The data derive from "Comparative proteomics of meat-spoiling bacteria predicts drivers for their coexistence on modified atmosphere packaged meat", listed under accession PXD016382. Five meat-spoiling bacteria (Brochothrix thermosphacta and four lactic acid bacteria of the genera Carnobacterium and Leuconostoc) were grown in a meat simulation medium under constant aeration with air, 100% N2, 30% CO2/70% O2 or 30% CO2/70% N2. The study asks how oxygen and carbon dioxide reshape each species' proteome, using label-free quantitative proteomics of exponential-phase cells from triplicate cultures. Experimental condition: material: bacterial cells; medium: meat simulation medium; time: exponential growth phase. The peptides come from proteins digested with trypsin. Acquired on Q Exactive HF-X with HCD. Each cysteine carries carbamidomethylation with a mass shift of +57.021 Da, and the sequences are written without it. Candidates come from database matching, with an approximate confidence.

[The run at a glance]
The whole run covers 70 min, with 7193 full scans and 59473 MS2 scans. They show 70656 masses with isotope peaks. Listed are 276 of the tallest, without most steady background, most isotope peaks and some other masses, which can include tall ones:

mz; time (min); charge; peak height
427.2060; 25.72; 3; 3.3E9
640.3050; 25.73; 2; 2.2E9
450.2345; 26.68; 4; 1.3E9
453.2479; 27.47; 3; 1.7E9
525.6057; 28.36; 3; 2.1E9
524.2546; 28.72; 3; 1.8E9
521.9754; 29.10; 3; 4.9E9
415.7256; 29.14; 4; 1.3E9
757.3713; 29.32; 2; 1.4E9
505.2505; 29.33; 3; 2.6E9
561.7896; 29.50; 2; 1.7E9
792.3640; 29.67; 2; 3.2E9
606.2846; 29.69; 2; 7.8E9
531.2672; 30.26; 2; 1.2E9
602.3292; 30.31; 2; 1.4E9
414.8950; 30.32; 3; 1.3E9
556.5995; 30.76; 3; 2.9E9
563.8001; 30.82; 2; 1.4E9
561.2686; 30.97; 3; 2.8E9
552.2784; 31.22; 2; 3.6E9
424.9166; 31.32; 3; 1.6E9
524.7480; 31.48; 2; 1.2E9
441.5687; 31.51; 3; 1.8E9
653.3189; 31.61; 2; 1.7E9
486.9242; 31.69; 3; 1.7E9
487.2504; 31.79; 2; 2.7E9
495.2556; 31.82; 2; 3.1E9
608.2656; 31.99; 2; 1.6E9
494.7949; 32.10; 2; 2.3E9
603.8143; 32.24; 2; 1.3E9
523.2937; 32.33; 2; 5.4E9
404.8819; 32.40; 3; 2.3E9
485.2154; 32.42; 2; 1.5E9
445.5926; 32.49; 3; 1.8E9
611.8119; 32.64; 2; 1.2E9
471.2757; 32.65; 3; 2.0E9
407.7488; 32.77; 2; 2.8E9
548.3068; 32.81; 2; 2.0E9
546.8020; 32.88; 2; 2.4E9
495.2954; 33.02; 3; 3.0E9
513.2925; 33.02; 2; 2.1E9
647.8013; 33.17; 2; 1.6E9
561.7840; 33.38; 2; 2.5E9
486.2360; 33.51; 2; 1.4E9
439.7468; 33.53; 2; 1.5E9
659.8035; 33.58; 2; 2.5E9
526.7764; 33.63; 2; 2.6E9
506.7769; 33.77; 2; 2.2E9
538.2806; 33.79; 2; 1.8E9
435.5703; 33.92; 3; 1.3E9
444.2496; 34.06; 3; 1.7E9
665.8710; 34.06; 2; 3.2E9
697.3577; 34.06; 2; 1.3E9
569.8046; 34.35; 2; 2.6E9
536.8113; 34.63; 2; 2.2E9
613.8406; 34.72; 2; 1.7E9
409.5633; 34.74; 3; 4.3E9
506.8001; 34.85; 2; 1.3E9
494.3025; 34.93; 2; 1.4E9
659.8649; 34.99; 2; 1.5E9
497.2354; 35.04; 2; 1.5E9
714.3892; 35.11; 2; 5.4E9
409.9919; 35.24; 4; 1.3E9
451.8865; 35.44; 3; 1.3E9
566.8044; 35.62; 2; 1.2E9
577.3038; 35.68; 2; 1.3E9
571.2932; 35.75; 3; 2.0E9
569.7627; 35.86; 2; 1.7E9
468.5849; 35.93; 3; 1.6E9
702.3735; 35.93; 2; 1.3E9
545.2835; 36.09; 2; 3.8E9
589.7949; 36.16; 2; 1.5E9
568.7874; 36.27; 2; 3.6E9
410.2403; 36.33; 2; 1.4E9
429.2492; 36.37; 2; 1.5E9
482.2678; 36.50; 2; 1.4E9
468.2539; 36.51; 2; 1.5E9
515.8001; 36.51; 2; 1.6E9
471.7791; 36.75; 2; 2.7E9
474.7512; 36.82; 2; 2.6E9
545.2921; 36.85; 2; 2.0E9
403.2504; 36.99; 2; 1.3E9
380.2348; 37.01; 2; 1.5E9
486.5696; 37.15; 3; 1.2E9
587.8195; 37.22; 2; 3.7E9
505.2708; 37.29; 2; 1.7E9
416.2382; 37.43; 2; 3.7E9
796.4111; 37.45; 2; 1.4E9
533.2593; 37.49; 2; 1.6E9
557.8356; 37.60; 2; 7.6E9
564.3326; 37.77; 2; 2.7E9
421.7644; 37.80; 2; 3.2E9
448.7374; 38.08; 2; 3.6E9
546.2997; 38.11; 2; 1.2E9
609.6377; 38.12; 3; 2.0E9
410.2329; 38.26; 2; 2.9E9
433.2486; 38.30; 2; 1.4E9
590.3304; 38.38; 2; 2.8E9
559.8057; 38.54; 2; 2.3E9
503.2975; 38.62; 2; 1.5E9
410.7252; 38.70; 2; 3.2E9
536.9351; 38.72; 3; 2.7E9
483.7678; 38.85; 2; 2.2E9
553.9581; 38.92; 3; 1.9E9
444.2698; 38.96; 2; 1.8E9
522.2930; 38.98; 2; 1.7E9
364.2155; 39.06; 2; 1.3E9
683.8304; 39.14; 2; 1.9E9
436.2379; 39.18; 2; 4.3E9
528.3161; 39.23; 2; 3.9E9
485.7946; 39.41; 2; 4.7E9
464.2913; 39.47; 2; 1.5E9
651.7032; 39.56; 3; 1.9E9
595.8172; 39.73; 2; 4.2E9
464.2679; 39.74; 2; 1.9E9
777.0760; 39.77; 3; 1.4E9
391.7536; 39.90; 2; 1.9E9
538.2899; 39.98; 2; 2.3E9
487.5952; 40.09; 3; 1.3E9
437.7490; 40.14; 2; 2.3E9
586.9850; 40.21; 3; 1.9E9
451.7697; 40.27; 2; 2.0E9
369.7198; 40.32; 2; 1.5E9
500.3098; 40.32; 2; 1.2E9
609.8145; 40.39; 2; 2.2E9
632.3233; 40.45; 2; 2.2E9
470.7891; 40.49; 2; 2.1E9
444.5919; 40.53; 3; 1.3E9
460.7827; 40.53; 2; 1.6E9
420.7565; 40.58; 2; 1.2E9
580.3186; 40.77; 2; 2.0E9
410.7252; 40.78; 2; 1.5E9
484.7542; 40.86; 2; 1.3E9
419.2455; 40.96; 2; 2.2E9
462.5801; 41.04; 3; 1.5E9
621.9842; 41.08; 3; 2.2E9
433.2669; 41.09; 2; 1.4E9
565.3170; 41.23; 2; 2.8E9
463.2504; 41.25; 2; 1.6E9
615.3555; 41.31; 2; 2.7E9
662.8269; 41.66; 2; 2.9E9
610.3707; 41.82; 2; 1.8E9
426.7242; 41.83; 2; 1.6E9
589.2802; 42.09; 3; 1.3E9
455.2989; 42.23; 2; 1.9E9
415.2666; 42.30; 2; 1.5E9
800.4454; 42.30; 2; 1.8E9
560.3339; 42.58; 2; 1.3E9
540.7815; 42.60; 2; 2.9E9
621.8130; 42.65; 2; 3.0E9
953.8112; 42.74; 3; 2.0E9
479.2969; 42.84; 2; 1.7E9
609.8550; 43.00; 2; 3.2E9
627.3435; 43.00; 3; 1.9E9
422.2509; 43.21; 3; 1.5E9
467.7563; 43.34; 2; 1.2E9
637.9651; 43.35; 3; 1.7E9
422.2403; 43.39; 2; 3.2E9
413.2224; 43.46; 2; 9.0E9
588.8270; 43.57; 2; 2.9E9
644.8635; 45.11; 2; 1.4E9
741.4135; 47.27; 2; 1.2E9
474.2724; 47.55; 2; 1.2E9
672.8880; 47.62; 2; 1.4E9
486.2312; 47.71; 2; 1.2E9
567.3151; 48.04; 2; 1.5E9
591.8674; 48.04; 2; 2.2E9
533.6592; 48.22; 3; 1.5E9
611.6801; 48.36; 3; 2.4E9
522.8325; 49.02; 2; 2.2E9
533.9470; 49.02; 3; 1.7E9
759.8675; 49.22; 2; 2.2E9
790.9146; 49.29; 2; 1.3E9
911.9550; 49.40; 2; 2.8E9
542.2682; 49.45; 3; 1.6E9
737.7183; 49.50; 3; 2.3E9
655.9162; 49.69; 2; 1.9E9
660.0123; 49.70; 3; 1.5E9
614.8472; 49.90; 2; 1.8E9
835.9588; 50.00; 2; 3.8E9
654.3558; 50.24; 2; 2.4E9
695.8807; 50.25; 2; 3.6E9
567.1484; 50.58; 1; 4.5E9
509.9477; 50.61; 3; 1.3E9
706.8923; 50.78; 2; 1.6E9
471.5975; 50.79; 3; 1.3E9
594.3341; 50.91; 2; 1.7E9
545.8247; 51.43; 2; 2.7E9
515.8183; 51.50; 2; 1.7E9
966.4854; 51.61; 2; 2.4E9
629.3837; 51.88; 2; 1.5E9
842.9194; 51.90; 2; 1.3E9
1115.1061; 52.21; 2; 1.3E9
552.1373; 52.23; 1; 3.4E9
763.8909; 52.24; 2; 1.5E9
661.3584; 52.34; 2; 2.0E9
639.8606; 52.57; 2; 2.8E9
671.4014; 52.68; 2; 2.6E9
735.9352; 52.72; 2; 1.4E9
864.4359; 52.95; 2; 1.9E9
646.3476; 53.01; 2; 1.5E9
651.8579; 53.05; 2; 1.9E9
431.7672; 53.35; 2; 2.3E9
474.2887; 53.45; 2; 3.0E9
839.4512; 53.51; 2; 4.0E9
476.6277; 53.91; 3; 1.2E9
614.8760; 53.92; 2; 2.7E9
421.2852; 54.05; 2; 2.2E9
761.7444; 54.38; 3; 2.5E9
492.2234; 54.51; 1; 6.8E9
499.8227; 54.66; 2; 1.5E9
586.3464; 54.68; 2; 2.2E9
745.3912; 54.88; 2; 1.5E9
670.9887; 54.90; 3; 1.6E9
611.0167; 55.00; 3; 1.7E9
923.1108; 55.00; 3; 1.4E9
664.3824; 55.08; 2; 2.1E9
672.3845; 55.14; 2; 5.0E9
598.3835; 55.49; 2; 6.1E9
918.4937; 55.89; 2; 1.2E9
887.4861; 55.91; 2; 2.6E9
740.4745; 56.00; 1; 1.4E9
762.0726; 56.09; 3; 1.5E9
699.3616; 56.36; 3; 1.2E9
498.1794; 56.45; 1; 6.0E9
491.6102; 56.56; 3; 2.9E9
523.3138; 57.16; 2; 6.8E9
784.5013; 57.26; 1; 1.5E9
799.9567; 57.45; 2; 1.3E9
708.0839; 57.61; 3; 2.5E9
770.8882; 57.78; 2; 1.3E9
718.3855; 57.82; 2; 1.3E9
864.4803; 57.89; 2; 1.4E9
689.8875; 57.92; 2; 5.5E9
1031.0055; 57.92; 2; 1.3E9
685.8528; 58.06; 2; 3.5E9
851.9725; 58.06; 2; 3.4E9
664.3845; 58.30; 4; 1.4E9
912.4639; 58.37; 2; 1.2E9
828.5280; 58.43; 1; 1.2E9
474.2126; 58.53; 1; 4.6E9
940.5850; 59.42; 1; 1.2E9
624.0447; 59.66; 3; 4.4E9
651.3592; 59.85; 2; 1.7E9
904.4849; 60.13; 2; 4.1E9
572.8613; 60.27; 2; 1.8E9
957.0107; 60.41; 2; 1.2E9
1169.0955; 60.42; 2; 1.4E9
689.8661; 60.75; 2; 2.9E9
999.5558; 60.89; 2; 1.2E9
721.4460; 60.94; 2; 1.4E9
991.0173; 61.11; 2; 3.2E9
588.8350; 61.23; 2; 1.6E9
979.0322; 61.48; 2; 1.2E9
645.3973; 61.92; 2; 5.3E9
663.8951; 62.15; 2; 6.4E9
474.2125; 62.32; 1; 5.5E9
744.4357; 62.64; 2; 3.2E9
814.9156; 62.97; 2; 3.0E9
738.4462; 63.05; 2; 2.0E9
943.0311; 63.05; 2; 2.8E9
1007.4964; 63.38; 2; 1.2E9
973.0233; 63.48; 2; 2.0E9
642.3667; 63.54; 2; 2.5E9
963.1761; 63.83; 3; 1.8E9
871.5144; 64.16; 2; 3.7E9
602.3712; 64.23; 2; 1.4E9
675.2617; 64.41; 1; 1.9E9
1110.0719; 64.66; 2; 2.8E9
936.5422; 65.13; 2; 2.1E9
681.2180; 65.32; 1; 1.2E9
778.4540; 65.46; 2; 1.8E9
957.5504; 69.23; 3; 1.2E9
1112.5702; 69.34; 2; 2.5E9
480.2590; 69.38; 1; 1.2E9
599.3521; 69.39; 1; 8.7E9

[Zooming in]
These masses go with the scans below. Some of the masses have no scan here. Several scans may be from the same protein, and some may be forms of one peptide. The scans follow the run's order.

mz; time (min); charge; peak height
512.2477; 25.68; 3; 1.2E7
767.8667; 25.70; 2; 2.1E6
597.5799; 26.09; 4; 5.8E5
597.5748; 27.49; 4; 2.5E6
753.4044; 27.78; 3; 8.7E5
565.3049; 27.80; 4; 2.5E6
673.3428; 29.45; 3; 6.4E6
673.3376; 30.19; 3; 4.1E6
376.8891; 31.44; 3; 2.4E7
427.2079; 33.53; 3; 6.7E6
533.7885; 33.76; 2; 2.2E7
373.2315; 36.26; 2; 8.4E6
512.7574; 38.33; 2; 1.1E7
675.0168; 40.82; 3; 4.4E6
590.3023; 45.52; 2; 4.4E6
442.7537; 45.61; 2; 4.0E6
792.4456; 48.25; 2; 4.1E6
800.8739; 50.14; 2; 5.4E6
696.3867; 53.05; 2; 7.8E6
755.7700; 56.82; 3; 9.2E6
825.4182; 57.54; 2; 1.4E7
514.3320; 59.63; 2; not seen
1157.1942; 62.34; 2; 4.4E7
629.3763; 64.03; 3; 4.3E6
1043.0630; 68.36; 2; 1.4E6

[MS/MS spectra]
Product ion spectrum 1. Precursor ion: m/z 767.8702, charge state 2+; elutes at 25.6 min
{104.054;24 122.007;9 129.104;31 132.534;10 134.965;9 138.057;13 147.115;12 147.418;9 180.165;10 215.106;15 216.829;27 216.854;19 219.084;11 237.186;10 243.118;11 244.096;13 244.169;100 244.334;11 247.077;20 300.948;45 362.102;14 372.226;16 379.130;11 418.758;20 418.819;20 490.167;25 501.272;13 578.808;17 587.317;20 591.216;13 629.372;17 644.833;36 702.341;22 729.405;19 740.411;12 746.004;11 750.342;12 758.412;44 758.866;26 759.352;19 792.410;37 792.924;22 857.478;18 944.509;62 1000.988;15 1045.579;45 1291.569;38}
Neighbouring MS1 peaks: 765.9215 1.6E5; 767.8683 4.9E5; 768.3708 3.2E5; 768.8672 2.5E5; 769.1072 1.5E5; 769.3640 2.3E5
Peak assignments: {"104.05": "imm. M", "129.10": "y1-H2O", "147.12": "y1", "219.08": "a2", "244.10": "internal DQ", "244.17": "y2", "247.08": "b2", "362.10": "b3", "372.23": "y3", "490.17": "b4", "501.27": "y4", "578.81": "y10-NH3^2+", "587.32": "y10^2+", "591.22": "b5", "629.37": "y5", "644.83": "y11^2+", "702.34": "y12^2+", "740.41": "y6-H2O", "758.41": "y6", "758.87": "p-H2O^2+", "759.35": "p-NH3^2+", "857.48": "y7", "944.51": "y8", "1045.58": "y9", "1291.57": "b11"}
Sequence: MDDQTSVEKEQPK
Chance of being right: 99%
Lower-ranked matches: -
From: Multifunctional 2',3'-cyclic-nucleotide 2'-phosphodiesterase/5'-nucleotidase/3'-nucleotidase (CKN69_03320, A0A7Z8D091)

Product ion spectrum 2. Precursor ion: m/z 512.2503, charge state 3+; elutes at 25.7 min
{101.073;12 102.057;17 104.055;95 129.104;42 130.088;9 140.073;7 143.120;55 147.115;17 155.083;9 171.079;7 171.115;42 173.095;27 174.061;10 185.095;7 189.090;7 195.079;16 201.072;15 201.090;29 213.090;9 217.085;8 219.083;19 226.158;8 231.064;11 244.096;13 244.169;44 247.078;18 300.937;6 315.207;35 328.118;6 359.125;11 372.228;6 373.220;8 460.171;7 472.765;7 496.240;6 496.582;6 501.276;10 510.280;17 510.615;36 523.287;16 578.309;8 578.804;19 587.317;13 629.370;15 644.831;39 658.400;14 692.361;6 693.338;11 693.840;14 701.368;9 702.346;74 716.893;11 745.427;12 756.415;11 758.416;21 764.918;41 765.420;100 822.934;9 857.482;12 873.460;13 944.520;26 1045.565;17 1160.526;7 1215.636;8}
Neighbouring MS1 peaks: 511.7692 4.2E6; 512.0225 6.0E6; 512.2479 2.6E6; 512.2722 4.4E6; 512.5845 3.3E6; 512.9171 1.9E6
The same neutral mass as scan 1, in a different charge state and at about the same time. The peaks in common include that scan's y5, y6, y7, y8, y9, y10^2+, y11^2+ and y12^2+.
Peak assignments: {"101.07": "imm. Q", "102.06": "imm. E", "104.06": "imm. M", "129.10": "y1-H2O", "130.09": "y1-NH3", "147.12": "y1", "219.08": "a2", "226.16": "y2-H2O", "244.17": "y2", "247.08": "b2", "359.13": "internal DDQ", "372.23": "y3", "460.17": "internal DDQT", "472.77": "y8^2+", "501.28": "y4", "523.29": "y9^2+", "578.31": "y10-H2O^2+", "578.80": "y10-NH3^2+", "587.32": "y10^2+", "629.37": "y5", "644.83": "y11^2+", "693.34": "y12-H2O^2+", "693.84": "y12-NH3^2+", "702.35": "y12^2+", "758.42": "y6", "857.48": "y7", "944.52": "y8", "1045.57": "y9"}
Sequence: MDDQTSVEKEQPK
Chance of being right: 90%
Lower-ranked matches: -
From: Multifunctional 2',3'-cyclic-nucleotide 2'-phosphodiesterase/5'-nucleotidase/3'-nucleotidase (CKN69_03320, A0A7Z8D091)

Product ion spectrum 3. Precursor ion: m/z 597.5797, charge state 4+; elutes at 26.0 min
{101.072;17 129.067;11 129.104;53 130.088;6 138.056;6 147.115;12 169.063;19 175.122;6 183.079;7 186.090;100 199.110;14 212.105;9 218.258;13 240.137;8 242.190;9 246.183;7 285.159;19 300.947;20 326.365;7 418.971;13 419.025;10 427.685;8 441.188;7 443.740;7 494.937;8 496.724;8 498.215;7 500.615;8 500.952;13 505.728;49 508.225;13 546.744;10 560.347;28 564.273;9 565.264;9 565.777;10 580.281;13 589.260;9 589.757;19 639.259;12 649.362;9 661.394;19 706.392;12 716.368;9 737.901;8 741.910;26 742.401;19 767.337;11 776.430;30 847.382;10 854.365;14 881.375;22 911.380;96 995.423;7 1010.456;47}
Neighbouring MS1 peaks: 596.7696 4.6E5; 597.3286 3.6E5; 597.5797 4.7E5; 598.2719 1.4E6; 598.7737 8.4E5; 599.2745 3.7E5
Peak assignments: {"101.07": "imm. Q", "129.10": "y1-H2O", "130.09": "y1-NH3", "147.12": "y1", "242.19": "b2", "246.18": "y2", "443.74": "y9-H2O^2+", "494.94": "b15^3+", "560.35": "y6", "649.36": "b12^2+", "661.39": "y7", "706.39": "b14^2+", "741.91": "b15^2+", "776.43": "y8"}
Sequence: KIKDSNGTEKPVGGAQDTGTGVVK at M+1
Chance of being right: 90%
Lower-ranked matches: -
From: Multifunctional 2',3'-cyclic-nucleotide 2'-phosphodiesterase/5'-nucleotidase/3'-nucleotidase (CKN69_03320, A0A7Z8D091)

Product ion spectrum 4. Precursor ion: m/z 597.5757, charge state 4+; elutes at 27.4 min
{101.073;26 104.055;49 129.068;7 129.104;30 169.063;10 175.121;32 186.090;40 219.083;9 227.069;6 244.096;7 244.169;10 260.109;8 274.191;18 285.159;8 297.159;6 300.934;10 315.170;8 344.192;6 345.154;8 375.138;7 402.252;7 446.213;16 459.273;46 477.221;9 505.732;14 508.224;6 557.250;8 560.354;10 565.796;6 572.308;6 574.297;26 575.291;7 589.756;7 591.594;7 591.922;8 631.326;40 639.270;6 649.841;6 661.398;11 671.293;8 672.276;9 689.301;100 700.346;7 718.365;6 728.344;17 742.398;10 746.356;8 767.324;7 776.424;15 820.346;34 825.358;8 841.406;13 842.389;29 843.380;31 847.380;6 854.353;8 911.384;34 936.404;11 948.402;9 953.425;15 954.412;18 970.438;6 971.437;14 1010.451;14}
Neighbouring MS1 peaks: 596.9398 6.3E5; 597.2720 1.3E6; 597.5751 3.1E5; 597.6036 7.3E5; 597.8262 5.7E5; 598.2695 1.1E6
Peak assignments: {"101.07": "imm. Q", "129.10": "y1-H2O", "344.19": "b6^2+", "560.35": "y6", "661.40": "y7", "742.40": "b15^2+", "776.42": "y8"}
Sequence: KIKDSN[+0.9840]GTEKPVGGAQDTGTGVVK
Chance of being right: 55%
Lower-ranked matches: -
From: Multifunctional 2',3'-cyclic-nucleotide 2'-phosphodiesterase/5'-nucleotidase/3'-nucleotidase (CKN69_03320, A0A7Z8D091), if the peptide is right

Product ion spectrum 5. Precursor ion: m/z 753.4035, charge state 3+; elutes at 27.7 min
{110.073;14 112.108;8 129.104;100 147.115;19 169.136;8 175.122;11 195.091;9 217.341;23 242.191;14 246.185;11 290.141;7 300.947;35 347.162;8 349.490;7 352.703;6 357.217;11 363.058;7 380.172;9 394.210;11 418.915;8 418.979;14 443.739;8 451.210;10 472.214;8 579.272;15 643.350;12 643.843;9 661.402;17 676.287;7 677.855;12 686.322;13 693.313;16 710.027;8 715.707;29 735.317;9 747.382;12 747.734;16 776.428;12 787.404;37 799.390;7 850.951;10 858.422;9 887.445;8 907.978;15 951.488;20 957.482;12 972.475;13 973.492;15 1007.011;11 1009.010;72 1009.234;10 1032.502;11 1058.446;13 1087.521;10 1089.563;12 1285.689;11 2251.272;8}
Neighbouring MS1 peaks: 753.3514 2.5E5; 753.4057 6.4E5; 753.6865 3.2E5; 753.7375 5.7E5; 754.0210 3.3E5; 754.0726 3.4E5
Peak assignments: {"129.10": "y1-H2O", "147.12": "y1", "242.19": "b2", "246.19": "y2", "357.22": "b3", "443.74": "y9-H2O^2+", "643.35": "y14^2+", "661.40": "y7", "677.86": "b14^2+", "715.71": "y22^3+", "747.38": "p-H2O^3+", "747.73": "p-NH3^3+", "776.43": "y8", "799.39": "b16^2+", "850.95": "y18^2+", "887.45": "y9-NH3", "907.98": "y19^2+", "951.49": "y20^2+", "957.48": "b20^2+", "973.49": "b9", "1007.01": "b21^2+", "1009.01": "y21^2+", "1089.56": "y12", "1285.69": "y14"}
Sequence: IKDSNGTEKPVGGAQDTGTGVVK
Chance of being right: 99%
Lower-ranked matches: -
From: Multifunctional 2',3'-cyclic-nucleotide 2'-phosphodiesterase/5'-nucleotidase/3'-nucleotidase (CKN69_03320, A0A7Z8D091)

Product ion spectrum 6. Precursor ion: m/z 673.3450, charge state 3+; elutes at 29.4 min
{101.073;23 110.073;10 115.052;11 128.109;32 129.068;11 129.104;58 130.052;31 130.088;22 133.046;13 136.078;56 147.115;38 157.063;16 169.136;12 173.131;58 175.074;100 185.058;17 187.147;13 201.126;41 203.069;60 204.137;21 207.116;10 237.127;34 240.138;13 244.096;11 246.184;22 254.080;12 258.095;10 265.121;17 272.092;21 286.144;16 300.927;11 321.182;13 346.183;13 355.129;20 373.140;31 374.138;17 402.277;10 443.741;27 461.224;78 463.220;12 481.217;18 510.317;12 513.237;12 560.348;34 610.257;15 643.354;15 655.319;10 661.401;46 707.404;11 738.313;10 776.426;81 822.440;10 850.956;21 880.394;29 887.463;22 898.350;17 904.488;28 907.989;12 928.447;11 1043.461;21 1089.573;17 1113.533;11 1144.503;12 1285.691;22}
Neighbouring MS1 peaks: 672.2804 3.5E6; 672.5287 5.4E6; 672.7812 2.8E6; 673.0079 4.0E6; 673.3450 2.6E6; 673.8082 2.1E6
Peak assignments: {"101.07": "imm. Q", "115.05": "internal GG", "129.07": "internal GA", "129.10": "y1-H2O", "130.09": "y1-NH3", "147.12": "y1", "173.13": "y3^2+", "175.07": "a2", "185.06": "b2-H2O", "203.07": "b2", "244.10": "internal QD", "246.18": "y2", "374.14": "b4", "402.28": "y4", "443.74": "y9-H2O^2+", "513.24": "b11-NH3^2+", "560.35": "y6", "643.35": "y14^2+", "661.40": "y7", "707.40": "y15^2+", "776.43": "y8", "822.44": "y17^2+", "850.96": "y18^2+", "887.46": "y9-NH3", "904.49": "y9", "928.45": "b9", "1089.57": "y12", "1113.53": "b12", "1285.69": "y14"}
Sequence: DSNGTEKPVGGAQDTGTGVVK at M+1
Chance of being right: 99%
Lower-ranked matches: -
From: Multifunctional 2',3'-cyclic-nucleotide 2'-phosphodiesterase/5'-nucleotidase/3'-nucleotidase (CKN69_03320, A0A7Z8D091)

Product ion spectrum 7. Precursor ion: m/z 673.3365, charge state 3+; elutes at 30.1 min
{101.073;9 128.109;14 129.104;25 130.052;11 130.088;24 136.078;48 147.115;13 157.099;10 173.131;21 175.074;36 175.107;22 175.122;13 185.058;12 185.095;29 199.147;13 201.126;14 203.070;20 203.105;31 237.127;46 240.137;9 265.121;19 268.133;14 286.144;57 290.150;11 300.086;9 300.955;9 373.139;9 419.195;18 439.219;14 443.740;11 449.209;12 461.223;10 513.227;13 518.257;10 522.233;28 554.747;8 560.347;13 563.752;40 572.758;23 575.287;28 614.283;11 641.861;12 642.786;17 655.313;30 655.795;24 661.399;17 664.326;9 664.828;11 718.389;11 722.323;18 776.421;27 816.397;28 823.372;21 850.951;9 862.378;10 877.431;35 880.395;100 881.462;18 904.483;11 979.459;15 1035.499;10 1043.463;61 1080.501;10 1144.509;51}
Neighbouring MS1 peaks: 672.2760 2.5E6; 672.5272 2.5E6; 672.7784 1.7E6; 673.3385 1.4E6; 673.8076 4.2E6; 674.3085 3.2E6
Against scan 5, the neutral mass is about 240.20 Da lighter. Recurring here: scan 5's y1, y7, y8 and y18^2+.
Peak assignments: {"101.07": "imm. Q", "129.10": "y1-H2O", "130.09": "y1-NH3", "147.12": "y1", "173.13": "y3^2+", "175.07": "a2", "185.06": "b2-H2O", "203.07": "b2", "300.09": "b3-H2O", "443.74": "y9-H2O^2+", "513.23": "b11-H2O^2+", "522.23": "b11^2+", "560.35": "y6", "661.40": "y7", "776.42": "y8", "850.95": "y18^2+", "904.48": "y9", "1043.46": "b11"}
Sequence: DSN[+0.9840]GTEKPVGGAQDTGTGVVK
Chance of being right: 90%
Lower-ranked matches: -
From: Multifunctional 2',3'-cyclic-nucleotide 2'-phosphodiesterase/5'-nucleotidase/3'-nucleotidase (CKN69_03320, A0A7Z8D091)

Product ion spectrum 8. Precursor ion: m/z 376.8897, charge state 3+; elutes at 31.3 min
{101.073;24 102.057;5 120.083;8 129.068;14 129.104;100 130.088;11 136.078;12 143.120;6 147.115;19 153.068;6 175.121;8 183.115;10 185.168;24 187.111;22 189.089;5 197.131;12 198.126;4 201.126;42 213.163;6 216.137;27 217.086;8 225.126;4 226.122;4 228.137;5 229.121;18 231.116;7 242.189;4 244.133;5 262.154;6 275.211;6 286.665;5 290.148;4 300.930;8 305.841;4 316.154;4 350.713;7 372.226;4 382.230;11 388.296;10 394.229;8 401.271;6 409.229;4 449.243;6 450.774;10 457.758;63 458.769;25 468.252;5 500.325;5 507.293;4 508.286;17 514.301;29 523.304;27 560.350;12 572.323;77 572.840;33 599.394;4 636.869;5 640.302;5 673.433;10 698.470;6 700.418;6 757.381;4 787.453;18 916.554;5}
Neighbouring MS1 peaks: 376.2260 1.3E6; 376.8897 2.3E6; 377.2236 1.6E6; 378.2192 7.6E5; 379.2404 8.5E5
Peak assignments: {"175.12": "y1", "201.13": "a2", "229.12": "b2", "262.15": "y2", "286.67": "y5^2+", "316.15": "internal DIS", "350.71": "y6^2+", "394.23": "y7^2+", "450.77": "y8^2+", "508.29": "y9^2+", "572.32": "y5", "700.42": "y6", "787.45": "y7"}
Sequence: IDISKPVNSR
Chance of being right: 99%
Lower-ranked matches: -
From: Multifunctional 2',3'-cyclic-nucleotide 2'-phosphodiesterase/5'-nucleotidase/3'-nucleotidase (CKN69_03320, A0A7Z8D091)

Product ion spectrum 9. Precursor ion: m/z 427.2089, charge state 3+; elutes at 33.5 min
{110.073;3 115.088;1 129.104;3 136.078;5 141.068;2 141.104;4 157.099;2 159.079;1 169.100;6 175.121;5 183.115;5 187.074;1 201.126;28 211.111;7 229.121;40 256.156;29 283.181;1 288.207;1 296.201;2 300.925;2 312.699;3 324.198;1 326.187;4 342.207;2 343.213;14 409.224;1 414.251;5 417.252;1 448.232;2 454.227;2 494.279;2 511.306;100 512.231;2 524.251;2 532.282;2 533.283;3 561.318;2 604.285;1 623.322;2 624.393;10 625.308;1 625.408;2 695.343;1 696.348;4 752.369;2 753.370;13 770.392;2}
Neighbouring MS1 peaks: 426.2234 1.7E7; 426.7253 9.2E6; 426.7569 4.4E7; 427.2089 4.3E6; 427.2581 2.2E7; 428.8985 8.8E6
Peak assignments: {"110.07": "imm. H", "136.08": "imm. Y", "159.08": "a2", "175.12": "y1", "187.07": "b2", "409.22": "y3", "454.23": "y7^2+", "524.25": "y4", "604.29": "y10^2+", "623.32": "y5", "753.37": "y6-NH3", "770.39": "y6"}
Sequence: ADGQHFVDAYR at M+1
Chance of being right: 90%
Lower-ranked matches: -
From: Multifunctional 2',3'-cyclic-nucleotide 2'-phosphodiesterase/5'-nucleotidase/3'-nucleotidase (CKN69_03320, A0A7Z8D091)

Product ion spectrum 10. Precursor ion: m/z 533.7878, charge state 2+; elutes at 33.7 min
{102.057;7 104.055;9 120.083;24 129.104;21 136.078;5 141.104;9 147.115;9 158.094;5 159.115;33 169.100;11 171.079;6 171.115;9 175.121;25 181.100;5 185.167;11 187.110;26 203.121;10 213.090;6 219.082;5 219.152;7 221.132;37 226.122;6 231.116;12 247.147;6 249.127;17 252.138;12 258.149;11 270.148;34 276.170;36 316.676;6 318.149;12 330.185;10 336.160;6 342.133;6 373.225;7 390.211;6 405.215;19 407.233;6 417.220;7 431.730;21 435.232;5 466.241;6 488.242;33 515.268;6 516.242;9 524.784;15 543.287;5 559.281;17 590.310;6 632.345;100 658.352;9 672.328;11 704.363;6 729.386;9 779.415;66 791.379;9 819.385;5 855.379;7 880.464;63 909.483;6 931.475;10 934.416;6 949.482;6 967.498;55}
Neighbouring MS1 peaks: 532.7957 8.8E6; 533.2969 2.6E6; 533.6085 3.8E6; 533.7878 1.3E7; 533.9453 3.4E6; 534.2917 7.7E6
Peak assignments: {"102.06": "imm. E", "120.08": "imm. F", "158.09": "y1-NH3", "159.12": "a2", "169.10": "b2-H2O", "175.12": "y1", "187.11": "b2", "219.15": "internal FV-CO", "221.13": "internal TF-CO", "231.12": "internal TF-H2O", "247.15": "internal FV", "249.13": "internal TF", "270.15": "b3-H2O", "276.17": "y2", "316.68": "y5^2+", "318.15": "internal STF-H2O", "336.16": "internal STF", "390.21": "y6^2+", "405.22": "y3", "407.23": "a4", "417.22": "b4-H2O", "431.73": "y7-H2O^2+", "435.23": "b4", "515.27": "y4-H2O", "524.78": "p-H2O^2+", "632.35": "y5", "779.42": "y6", "880.46": "y7", "949.48": "y8-H2O", "967.50": "y8"}
Sequence: VSTFVQETR
Chance of being right: 99%
Lower-ranked matches: -
From: Multifunctional 2',3'-cyclic-nucleotide 2'-phosphodiesterase/5'-nucleotidase/3'-nucleotidase (CKN69_03320, A0A7Z8D091)
Another precursor seems to contribute: DKDLAEPTAVAPDEK [z=3] - y1 147.12, y4 488.24, b5 543.29, y5 559.28, y6 658.35, b6 672.33, y7 729.39

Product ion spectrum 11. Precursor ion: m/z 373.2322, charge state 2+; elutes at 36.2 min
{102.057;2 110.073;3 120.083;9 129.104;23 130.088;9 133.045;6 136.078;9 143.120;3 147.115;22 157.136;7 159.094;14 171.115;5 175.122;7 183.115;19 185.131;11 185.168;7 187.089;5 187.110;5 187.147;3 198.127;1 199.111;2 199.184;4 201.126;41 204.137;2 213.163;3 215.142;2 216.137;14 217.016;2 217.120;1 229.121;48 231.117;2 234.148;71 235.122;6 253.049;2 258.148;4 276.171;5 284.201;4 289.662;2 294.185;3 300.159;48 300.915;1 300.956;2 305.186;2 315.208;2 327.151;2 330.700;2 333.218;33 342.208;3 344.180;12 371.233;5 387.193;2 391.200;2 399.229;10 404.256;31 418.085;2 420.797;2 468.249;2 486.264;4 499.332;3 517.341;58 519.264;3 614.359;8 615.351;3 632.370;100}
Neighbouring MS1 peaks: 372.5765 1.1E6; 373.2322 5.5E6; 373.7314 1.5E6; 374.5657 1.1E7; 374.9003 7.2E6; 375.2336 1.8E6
Peak assignments: {"129.10": "y1-H2O", "130.09": "y1-NH3", "143.12": "internal AV-CO", "147.12": "y1", "157.14": "internal LA-CO", "171.12": "internal AV", "185.13": "internal LA", "187.11": "internal VS", "201.13": "a2", "216.14": "y2-H2O", "217.12": "y2-NH3", "229.12": "b2", "234.15": "y2", "258.15": "internal AVS", "284.20": "internal LAV", "300.16": "internal DLA", "315.21": "y3-H2O", "333.22": "y3", "342.21": "b3", "371.23": "internal LAVS", "399.23": "internal DLAV", "404.26": "y4", "499.33": "y5-H2O", "517.34": "y5", "614.36": "y6-H2O", "632.37": "y6"}
Sequence: IDLAVSK
Chance of being right: 99%
Lower-ranked matches: -
From: Multifunctional 2',3'-cyclic-nucleotide 2'-phosphodiesterase/5'-nucleotidase/3'-nucleotidase (CKN69_03320, A0A7Z8D091)

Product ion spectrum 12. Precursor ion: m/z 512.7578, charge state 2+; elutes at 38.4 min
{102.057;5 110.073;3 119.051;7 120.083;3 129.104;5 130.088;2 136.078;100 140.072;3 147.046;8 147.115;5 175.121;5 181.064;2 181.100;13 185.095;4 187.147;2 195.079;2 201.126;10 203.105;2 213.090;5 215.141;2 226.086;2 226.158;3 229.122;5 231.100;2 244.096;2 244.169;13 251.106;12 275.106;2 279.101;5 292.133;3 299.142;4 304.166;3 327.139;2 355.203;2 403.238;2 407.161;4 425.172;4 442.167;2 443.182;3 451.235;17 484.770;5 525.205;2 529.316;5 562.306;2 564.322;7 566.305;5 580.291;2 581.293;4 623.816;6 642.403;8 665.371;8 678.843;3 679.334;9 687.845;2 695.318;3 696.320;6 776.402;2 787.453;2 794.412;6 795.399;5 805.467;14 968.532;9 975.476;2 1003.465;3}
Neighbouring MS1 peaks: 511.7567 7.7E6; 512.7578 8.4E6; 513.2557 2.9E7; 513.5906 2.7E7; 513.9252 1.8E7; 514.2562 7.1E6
Peak assignments: {"102.06": "a1", "120.08": "imm. F", "175.12": "y1", "203.11": "a2", "213.09": "b2-H2O", "231.10": "b2", "304.17": "y2", "443.18": "b4-H2O", "451.24": "y3", "564.32": "y4", "665.37": "y5", "776.40": "y6-H2O", "794.41": "y6"}
Sequence: ETETIFER
Chance of being right: 99%
Lower-ranked matches: -
From: Glycosyl transferase family 1 (CKN69_01955, A0A2R7ZYX0)
Another precursor seems to contribute: YQDYYYIREPK [z=3] - y1 147.12, y2 244.17, b2 292.13, b3 407.16, y4 529.32, y5 642.40, y6 805.47, y7 968.53

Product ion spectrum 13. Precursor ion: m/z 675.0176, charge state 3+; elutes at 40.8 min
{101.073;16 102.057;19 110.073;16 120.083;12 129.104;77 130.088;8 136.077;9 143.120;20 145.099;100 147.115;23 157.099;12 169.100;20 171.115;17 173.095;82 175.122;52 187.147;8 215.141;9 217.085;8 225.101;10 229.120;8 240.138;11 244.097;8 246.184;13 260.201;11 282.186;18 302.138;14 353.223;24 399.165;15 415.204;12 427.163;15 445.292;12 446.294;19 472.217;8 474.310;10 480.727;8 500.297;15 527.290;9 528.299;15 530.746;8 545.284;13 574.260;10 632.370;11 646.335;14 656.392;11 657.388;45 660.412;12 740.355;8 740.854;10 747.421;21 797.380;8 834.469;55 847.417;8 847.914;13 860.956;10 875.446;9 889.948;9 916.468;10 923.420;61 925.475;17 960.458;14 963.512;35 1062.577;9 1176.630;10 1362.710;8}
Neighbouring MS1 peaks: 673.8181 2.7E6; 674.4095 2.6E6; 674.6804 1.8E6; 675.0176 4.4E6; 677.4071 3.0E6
Peak assignments: {"102.06": "imm. E", "129.10": "y1-H2O", "130.09": "y1-NH3", "145.10": "a2", "147.12": "y1", "173.10": "b2", "246.18": "y2", "302.14": "b3", "472.22": "b8-NH3^2+", "480.73": "b8^2+", "528.30": "internal KWNV", "834.47": "y8", "860.96": "y15^2+", "916.47": "y16-H2O^2+", "925.48": "y16^2+", "960.46": "b8", "963.51": "y9", "1062.58": "y10", "1176.63": "y11", "1362.71": "y12"}
Sequence: TAETEKWNVESSSVEVVK at M+1
Chance of being right: 99%
Lower-ranked matches: -
From: Multifunctional 2',3'-cyclic-nucleotide 2'-phosphodiesterase/5'-nucleotidase/3'-nucleotidase (CKN69_03320, A0A7Z8D091)

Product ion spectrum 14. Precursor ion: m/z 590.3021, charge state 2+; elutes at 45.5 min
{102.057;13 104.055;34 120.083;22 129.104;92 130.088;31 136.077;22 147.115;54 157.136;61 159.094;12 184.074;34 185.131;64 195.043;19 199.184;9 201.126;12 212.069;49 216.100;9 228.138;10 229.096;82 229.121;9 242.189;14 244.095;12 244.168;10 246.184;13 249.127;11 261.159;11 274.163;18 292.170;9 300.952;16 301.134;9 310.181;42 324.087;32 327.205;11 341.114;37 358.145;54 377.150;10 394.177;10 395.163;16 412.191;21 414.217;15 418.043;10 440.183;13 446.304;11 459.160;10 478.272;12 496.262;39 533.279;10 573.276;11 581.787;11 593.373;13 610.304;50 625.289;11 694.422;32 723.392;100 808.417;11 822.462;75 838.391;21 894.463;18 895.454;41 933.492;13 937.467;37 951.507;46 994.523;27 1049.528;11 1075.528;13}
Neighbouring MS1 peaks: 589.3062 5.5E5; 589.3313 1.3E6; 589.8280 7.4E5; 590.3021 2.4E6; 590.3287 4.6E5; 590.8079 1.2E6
Peak assignments: {"102.06": "imm. E", "129.10": "y1-H2O", "130.09": "y1-NH3", "136.08": "imm. Y", "147.12": "y1", "159.09": "imm. W", "201.13": "internal EV-CO", "212.07": "b2-NH3", "216.10": "internal NE-CO", "228.14": "internal LN", "229.10": "b2", "229.12": "internal EV", "244.10": "internal NE", "292.17": "y2-H2O", "301.13": "internal NW", "310.18": "y2", "327.21": "internal VLN", "341.11": "b3-NH3", "358.15": "b3", "414.22": "internal LNW", "440.18": "b4-NH3", "496.26": "y3", "533.28": "y8^2+", "581.79": "p-NH3^2+", "610.30": "y4", "723.39": "y5", "822.46": "y6", "933.49": "y7-H2O", "951.51": "y7"}
Sequence: NNEVLNWYK
Chance of being right: 99%
Lower-ranked matches: -
From: Glycosyl transferase family 1 (CKN69_01955, A0A2R7ZYX0)

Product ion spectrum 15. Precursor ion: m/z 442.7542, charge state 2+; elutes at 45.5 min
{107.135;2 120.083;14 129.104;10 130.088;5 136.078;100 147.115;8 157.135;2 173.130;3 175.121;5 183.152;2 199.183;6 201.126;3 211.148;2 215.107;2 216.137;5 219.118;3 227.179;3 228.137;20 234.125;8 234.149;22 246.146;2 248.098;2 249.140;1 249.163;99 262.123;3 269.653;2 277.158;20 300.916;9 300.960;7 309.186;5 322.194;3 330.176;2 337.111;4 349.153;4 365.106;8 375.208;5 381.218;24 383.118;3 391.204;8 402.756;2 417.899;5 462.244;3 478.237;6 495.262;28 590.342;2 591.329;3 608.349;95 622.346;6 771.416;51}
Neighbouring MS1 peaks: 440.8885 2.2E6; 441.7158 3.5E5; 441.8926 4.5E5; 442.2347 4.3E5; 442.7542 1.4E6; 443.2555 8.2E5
Peak assignments: {"120.08": "imm. F", "129.10": "y1-H2O", "130.09": "y1-NH3", "136.08": "imm. Y", "147.12": "y1", "216.14": "y2-H2O", "228.14": "internal LN", "234.13": "internal NF-CO", "234.15": "y2", "249.16": "a2", "262.12": "internal NF", "277.16": "b2", "349.15": "internal NFS", "375.21": "internal LNF", "381.22": "y3", "391.20": "internal YLN", "462.24": "internal LNFS", "478.24": "y4-NH3", "495.26": "y4", "590.34": "y5-H2O", "608.35": "y5", "771.42": "y6"}
Sequence: LYLNFSK
Chance of being right: 99%
Lower-ranked matches: -
From: Glycosyl transferase family 1 (CKN69_01955, A0A2R7ZYX0)

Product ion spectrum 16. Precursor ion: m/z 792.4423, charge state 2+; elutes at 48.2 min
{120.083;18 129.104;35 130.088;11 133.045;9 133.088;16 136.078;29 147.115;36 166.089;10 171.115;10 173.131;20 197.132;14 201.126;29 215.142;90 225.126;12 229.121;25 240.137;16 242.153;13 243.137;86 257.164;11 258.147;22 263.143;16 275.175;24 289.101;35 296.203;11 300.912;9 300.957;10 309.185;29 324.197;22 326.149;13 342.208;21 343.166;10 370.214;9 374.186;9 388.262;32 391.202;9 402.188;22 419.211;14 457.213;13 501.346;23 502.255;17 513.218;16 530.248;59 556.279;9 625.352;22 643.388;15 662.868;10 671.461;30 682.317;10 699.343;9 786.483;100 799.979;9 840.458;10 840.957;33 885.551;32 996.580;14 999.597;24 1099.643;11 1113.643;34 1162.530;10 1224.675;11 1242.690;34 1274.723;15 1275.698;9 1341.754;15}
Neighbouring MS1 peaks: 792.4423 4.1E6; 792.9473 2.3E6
Peak assignments: {"129.10": "y1-H2O", "130.09": "y1-NH3", "147.12": "y1", "171.12": "internal GL", "201.13": "internal VE-CO", "215.14": "a2", "225.13": "b2-H2O", "229.12": "internal VE", "242.15": "internal LQ", "243.14": "b2", "257.16": "y2-H2O", "258.15": "y2-NH3", "275.18": "y2", "324.20": "b3-H2O", "342.21": "b3", "343.17": "internal VEN", "388.26": "y3", "457.21": "internal VENN", "501.35": "y4", "662.87": "y12-NH3^2+", "671.46": "y6", "682.32": "b6-NH3", "699.34": "b6", "786.48": "y7", "885.55": "y8", "999.60": "y9", "1113.64": "y10", "1224.68": "y11-H2O", "1242.69": "y11", "1341.75": "y12"}
Sequence: EIVENNVN[+0.9840]GLLLQK
Chance of being right: 99%
Lower-ranked matches: -
From: Glycosyl transferase family 1 (CKN69_01955, A0A2R7ZYX0)

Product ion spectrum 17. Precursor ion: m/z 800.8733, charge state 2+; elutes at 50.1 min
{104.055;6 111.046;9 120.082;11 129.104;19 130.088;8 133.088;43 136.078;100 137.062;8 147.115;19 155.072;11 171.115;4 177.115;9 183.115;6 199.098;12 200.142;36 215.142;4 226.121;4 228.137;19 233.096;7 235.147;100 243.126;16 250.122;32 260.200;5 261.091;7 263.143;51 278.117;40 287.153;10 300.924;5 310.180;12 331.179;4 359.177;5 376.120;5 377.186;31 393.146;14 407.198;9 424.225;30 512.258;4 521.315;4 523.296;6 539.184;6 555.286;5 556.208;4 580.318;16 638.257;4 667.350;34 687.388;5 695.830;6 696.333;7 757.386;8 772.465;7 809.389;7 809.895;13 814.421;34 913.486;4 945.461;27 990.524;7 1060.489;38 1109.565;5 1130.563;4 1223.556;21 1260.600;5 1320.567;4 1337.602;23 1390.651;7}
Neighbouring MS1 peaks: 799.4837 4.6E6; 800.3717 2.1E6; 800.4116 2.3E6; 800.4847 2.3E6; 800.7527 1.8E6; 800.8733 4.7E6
Peak assignments: {"104.06": "imm. M", "120.08": "imm. F", "129.10": "y1-H2O", "130.09": "y1-NH3", "136.08": "imm. Y", "147.12": "y1", "235.15": "a2", "250.12": "internal YN-CO", "263.14": "b2", "278.12": "internal YN", "310.18": "y2", "359.18": "b3-H2O", "377.19": "b3", "393.15": "internal NYD", "407.20": "y3-NH3", "424.23": "y3", "523.30": "y4", "556.21": "internal YNYD", "580.32": "y5", "638.26": "b5-NH3", "667.35": "y6", "814.42": "y7", "945.46": "y8", "1060.49": "y9", "1223.56": "y10", "1320.57": "y11-NH3", "1337.60": "y11"}
Sequence: VYNYDMFSGVNYK at M+1
Chance of being right: 99%
Lower-ranked matches: -
From: Multifunctional 2',3'-cyclic-nucleotide 2'-phosphodiesterase/5'-nucleotidase/3'-nucleotidase (CKN69_03320, A0A7Z8D091)

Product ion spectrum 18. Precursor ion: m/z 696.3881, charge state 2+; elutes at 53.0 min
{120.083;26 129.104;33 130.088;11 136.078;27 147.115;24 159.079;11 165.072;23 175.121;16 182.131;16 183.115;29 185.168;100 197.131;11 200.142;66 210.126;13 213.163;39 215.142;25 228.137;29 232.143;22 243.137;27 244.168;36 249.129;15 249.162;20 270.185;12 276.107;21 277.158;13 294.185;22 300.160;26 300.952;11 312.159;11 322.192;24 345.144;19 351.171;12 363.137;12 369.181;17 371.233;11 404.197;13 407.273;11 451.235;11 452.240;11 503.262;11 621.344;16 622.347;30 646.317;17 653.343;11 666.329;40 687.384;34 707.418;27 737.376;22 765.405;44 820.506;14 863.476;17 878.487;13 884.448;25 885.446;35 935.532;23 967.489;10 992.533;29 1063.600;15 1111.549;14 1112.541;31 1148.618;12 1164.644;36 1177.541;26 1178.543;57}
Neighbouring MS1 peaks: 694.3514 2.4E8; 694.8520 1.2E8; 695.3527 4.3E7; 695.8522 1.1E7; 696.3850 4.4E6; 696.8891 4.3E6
Peak assignments: {"120.08": "imm. F", "129.10": "y1-H2O", "130.09": "y1-NH3", "147.12": "y1", "200.14": "a2", "210.13": "b2-H2O", "228.14": "b2", "277.16": "y2-NH3", "294.19": "y2", "312.16": "b3-NH3", "345.14": "internal TGAD", "369.18": "b4-NH3", "407.27": "y3", "687.38": "p-H2O^2+", "707.42": "y7", "820.51": "y8", "935.53": "y9", "967.49": "b11-H2O", "1063.60": "y11", "1164.64": "y12"}
Sequence: QVTGADISAAALFK
Chance of being right: 99%
Lower-ranked matches: -
From: Multifunctional 2',3'-cyclic-nucleotide 2'-phosphodiesterase/5'-nucleotidase/3'-nucleotidase (CKN69_03320, A0A7Z8D091)
Another precursor seems to contribute: LEGVNLVYVGDGR [z=2] - y1 175.12, y2 232.14, b2 243.14, b3 300.16, y4 404.20, y5 503.26, y6 666.33, y7 765.41, y8 878.49, y9 992.53, y11 1148.62

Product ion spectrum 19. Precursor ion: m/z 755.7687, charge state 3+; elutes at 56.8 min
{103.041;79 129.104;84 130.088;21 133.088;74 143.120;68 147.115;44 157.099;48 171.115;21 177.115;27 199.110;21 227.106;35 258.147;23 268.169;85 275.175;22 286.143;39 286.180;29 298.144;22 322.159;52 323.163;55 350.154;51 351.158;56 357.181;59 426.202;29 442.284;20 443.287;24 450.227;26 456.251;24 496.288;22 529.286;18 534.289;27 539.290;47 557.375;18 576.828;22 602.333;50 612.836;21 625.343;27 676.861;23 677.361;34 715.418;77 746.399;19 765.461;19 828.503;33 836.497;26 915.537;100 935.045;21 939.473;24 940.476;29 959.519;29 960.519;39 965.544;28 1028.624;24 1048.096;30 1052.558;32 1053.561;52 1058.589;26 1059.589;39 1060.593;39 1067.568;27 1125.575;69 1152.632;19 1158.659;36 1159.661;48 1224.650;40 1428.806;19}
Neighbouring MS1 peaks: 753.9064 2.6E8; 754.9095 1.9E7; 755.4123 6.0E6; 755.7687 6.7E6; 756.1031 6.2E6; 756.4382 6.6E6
Peak assignments: {"129.10": "y1-H2O", "130.09": "y1-NH3", "143.12": "a2", "147.12": "y1", "171.12": "b2", "258.15": "y2-NH3", "268.17": "b3", "275.18": "y2", "298.14": "internal PEA", "426.20": "internal PEAQ", "539.29": "internal PEAQI", "602.33": "y5", "715.42": "y6", "828.50": "y7", "915.54": "y8", "935.05": "y17^2+", "1028.62": "y9", "1048.10": "y19^2+", "1159.66": "y10", "1428.81": "y13"}
Sequence: GIPEAQIKPTAMISLINNVQK
Chance of being right: 99%
Lower-ranked matches: -
From: Multifunctional 2',3'-cyclic-nucleotide 2'-phosphodiesterase/5'-nucleotidase/3'-nucleotidase (CKN69_03320, A0A7Z8D091)
Another precursor seems to contribute: ATIVCEASLSLFAK [z=2] - b3 286.18, y7 765.46, y8 836.50, y9 965.54, y10 1125.58, y11 1224.65

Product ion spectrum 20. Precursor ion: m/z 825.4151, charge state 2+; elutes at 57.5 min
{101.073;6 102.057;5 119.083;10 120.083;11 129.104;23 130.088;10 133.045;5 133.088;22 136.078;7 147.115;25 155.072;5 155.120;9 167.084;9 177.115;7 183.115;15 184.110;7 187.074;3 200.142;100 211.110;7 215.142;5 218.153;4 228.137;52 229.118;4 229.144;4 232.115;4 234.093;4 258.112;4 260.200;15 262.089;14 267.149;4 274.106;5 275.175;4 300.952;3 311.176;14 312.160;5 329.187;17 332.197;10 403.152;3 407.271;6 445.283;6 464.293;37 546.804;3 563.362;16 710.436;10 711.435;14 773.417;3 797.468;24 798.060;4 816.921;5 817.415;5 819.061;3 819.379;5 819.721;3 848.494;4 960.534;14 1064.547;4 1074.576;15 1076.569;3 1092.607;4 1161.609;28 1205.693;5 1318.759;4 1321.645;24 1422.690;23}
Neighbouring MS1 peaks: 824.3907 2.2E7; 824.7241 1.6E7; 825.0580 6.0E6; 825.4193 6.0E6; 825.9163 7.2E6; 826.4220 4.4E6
Peak assignments: {"120.08": "imm. F", "129.10": "y1-H2O", "130.09": "y1-NH3", "133.05": "imm. C(cam)", "136.08": "imm. Y", "147.12": "y1", "200.14": "a2", "211.11": "b2-NH3", "215.14": "internal LT", "228.14": "b2", "234.09": "internal TC-CO", "260.20": "y2", "262.09": "internal TC", "311.18": "b3-H2O", "312.16": "b3-NH3", "329.19": "b3", "407.27": "y3", "464.29": "y4", "563.36": "y5", "710.44": "y6", "797.47": "y7", "960.53": "y8", "1074.58": "y9", "1161.61": "y10", "1321.65": "y11", "1422.69": "y12"}
Sequence: NLTCSNYSFVGFLK
Chance of being right: 99%
Lower-ranked matches: -
From: Glycosyl transferase family 1 (CKN69_01955, A0A2R7ZYX0)

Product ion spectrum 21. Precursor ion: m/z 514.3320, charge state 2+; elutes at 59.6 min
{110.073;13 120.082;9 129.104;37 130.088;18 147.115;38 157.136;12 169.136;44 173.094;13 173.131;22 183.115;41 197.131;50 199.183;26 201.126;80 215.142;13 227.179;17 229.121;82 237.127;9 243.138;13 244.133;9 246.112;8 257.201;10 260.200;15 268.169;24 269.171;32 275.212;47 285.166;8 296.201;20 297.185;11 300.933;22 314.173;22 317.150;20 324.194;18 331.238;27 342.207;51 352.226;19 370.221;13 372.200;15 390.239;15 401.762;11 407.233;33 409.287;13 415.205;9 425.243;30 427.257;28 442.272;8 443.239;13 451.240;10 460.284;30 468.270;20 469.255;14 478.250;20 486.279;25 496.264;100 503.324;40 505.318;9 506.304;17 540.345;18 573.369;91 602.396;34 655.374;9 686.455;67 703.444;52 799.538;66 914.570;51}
Peak assignments: {"129.10": "y1-H2O", "130.09": "y1-NH3", "147.12": "y1", "201.13": "a2", "229.12": "b2", "260.20": "y2", "314.17": "internal IEA", "324.19": "b3-H2O", "331.24": "y3", "342.21": "b3", "427.26": "internal LIEA", "442.27": "y4-H2O", "460.28": "y4", "573.37": "y5", "686.46": "y6", "799.54": "y7", "914.57": "y8"}
Sequence: LDLLIEALK
Chance of being right: 99%
Lower-ranked matches: -
From: Glycosyl transferase family 1 (CKN69_01955, A0A2R7ZYX0)

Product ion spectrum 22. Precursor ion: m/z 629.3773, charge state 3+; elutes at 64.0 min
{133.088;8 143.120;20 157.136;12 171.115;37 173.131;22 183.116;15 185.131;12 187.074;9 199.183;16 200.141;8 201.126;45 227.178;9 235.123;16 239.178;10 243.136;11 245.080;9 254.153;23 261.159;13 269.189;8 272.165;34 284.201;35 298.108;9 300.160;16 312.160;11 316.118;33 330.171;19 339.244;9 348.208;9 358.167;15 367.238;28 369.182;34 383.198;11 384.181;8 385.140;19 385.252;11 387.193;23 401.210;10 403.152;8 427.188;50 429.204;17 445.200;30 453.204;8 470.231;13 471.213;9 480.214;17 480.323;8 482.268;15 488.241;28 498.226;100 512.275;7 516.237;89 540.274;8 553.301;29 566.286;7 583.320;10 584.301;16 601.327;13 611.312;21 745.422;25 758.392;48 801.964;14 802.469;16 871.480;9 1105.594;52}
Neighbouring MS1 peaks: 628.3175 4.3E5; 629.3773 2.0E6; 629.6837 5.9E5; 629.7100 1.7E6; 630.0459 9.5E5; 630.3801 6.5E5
Peak assignments: {"143.12": "a2", "171.12": "b2", "254.15": "internal GLT-H2O", "261.16": "y3", "272.17": "internal GLT", "284.20": "b3", "348.21": "internal IPH", "385.25": "internal LGLT", "553.30": "y10^2+", "601.33": "y11-NH3^2+", "745.42": "y14^2+", "758.39": "y7", "801.96": "y15^2+", "802.47": "y15^2+ isotope", "871.48": "y8", "1105.59": "y10"}
Sequence: VAILGLTIPHIPVWDGGK
Chance of being right: 90%
Lower-ranked matches: -
From: Multifunctional 2',3'-cyclic-nucleotide 2'-phosphodiesterase/5'-nucleotidase/3'-nucleotidase (CKN69_03320, A0A7Z8D091)

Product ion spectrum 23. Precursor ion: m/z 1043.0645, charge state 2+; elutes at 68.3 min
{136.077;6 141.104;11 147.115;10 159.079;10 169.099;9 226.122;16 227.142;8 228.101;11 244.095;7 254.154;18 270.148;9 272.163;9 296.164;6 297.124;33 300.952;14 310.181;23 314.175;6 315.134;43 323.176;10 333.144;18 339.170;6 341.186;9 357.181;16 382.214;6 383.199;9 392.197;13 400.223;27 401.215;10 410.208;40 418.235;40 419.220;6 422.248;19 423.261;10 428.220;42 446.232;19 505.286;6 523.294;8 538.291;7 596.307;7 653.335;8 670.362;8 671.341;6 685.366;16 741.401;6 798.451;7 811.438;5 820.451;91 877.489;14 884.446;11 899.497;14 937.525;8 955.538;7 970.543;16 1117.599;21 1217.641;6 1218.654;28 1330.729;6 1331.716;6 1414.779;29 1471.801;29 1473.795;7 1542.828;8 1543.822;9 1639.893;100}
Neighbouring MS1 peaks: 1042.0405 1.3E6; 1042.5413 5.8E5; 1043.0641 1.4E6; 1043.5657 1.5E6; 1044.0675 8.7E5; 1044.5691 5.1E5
Peak assignments: {"136.08": "imm. Y", "141.10": "internal PA-CO", "147.12": "y1", "159.08": "b2", "169.10": "internal PA", "226.12": "internal PAG", "228.10": "b3-H2O", "254.15": "internal GPV", "310.18": "y2", "315.13": "b4-H2O", "323.18": "internal PAGP", "333.14": "b4", "418.24": "a5", "422.25": "internal PAGPV", "423.26": "y3", "428.22": "b5-H2O", "446.23": "b5", "523.29": "internal PAGPVT", "538.29": "y4", "596.31": "b7-H2O", "653.34": "b8-H2O", "671.34": "b8", "685.37": "y5", "798.45": "y6", "811.44": "y15-H2O^2+", "820.45": "y15^2+", "899.50": "y7", "970.54": "y8", "1117.60": "y9", "1218.65": "y10", "1414.78": "y12", "1471.80": "y13", "1542.83": "y14", "1543.82": "y14 isotope", "1639.89": "y15"}
Sequence: ASSSLPAGPVTFATIFDIYK
Chance of being right: 99%
Lower-ranked matches: -
From: Multifunctional 2',3'-cyclic-nucleotide 2'-phosphodiesterase/5'-nucleotidase/3'-nucleotidase (CKN69_03320, A0A7Z8D091)

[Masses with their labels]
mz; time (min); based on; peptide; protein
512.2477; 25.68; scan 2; MDDQTSVEKEQPK; Multifunctional 2',3'-cyclic-nucleotide 2'-phosphodiesterase/5'-nucleotidase/3'-nucleotidase (A0A7Z8D091)
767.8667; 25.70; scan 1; MDDQTSVEKEQPK; Multifunctional 2',3'-cyclic-nucleotide 2'-phosphodiesterase/5'-nucleotidase/3'-nucleotidase (A0A7Z8D091)
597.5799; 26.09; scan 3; KIKDSNGTEKPVGGAQDTGTGVVK at M+1; Multifunctional 2',3'-cyclic-nucleotide 2'-phosphodiesterase/5'-nucleotidase/3'-nucleotidase (A0A7Z8D091)
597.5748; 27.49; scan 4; KIKDSN[+0.9840]GTEKPVGGAQDTGTGVVK (uncertain); Multifunctional 2',3'-cyclic-nucleotide 2'-phosphodiesterase/5'-nucleotidase/3'-nucleotidase (A0A7Z8D091), if the peptide is right
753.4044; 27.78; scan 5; IKDSNGTEKPVGGAQDTGTGVVK; Multifunctional 2',3'-cyclic-nucleotide 2'-phosphodiesterase/5'-nucleotidase/3'-nucleotidase (A0A7Z8D091)
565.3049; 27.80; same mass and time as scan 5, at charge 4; IKDSNGTEKPVGGAQDTGTGVVK; Multifunctional 2',3'-cyclic-nucleotide 2'-phosphodiesterase/5'-nucleotidase/3'-nucleotidase (A0A7Z8D091)
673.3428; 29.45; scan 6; DSNGTEKPVGGAQDTGTGVVK at M+1; Multifunctional 2',3'-cyclic-nucleotide 2'-phosphodiesterase/5'-nucleotidase/3'-nucleotidase (A0A7Z8D091)
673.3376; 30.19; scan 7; DSN[+0.9840]GTEKPVGGAQDTGTGVVK; Multifunctional 2',3'-cyclic-nucleotide 2'-phosphodiesterase/5'-nucleotidase/3'-nucleotidase (A0A7Z8D091)
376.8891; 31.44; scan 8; IDISKPVNSR; Multifunctional 2',3'-cyclic-nucleotide 2'-phosphodiesterase/5'-nucleotidase/3'-nucleotidase (A0A7Z8D091)
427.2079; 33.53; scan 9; ADGQHFVDAYR at M+1; Multifunctional 2',3'-cyclic-nucleotide 2'-phosphodiesterase/5'-nucleotidase/3'-nucleotidase (A0A7Z8D091)
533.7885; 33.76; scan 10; VSTFVQETR; Multifunctional 2',3'-cyclic-nucleotide 2'-phosphodiesterase/5'-nucleotidase/3'-nucleotidase (A0A7Z8D091)
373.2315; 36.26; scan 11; IDLAVSK; Multifunctional 2',3'-cyclic-nucleotide 2'-phosphodiesterase/5'-nucleotidase/3'-nucleotidase (A0A7Z8D091)
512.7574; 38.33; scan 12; ETETIFER; Glycosyl transferase family 1 (A0A2R7ZYX0)
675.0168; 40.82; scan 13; TAETEKWNVESSSVEVVK at M+1; Multifunctional 2',3'-cyclic-nucleotide 2'-phosphodiesterase/5'-nucleotidase/3'-nucleotidase (A0A7Z8D091)
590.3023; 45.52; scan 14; NNEVLNWYK; Glycosyl transferase family 1 (A0A2R7ZYX0)
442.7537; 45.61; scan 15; LYLNFSK; Glycosyl transferase family 1 (A0A2R7ZYX0)
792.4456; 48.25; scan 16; EIVENNVN[+0.9840]GLLLQK; Glycosyl transferase family 1 (A0A2R7ZYX0)
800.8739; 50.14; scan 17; VYNYDMFSGVNYK at M+1; Multifunctional 2',3'-cyclic-nucleotide 2'-phosphodiesterase/5'-nucleotidase/3'-nucleotidase (A0A7Z8D091)
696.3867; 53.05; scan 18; QVTGADISAAALFK; Multifunctional 2',3'-cyclic-nucleotide 2'-phosphodiesterase/5'-nucleotidase/3'-nucleotidase (A0A7Z8D091)
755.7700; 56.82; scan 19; GIPEAQIKPTAMISLINNVQK; Multifunctional 2',3'-cyclic-nucleotide 2'-phosphodiesterase/5'-nucleotidase/3'-nucleotidase (A0A7Z8D091)
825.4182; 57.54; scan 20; NLTCSNYSFVGFLK; Glycosyl transferase family 1 (A0A2R7ZYX0)
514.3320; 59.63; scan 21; LDLLIEALK; Glycosyl transferase family 1 (A0A2R7ZYX0)
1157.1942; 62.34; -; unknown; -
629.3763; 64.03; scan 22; VAILGLTIPHIPVWDGGK; Multifunctional 2',3'-cyclic-nucleotide 2'-phosphodiesterase/5'-nucleotidase/3'-nucleotidase (A0A7Z8D091)
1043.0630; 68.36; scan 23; ASSSLPAGPVTFATIFDIYK; Multifunctional 2',3'-cyclic-nucleotide 2'-phosphodiesterase/5'-nucleotidase/3'-nucleotidase (A0A7Z8D091)

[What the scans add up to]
- Scans 1, 2, 3, 5, 6, 7, 8, 9, 10, 11, 13, 17, 18, 19, 22 and 23: 14 peptides of Multifunctional 2',3'-cyclic-nucleotide 2'-phosphodiesterase/5'-nucleotidase/3'-nucleotidase (CKN69_03320, A0A7Z8D091). These scans cover residues 90-102, 141-149, 233-243, 252-269, 340-388, 432-486 and 530-552 of its 1313 residues. Scan 4 may belong here too.
- Scans 12, 14, 15, 16, 20 and 21: 6 peptides of Glycosyl transferase family 1 (CKN69_01955, A0A2R7ZYX0). These scans cover residues 94-101, 251-259, 289-311, 351-364 and 406-412 of its 418 residues.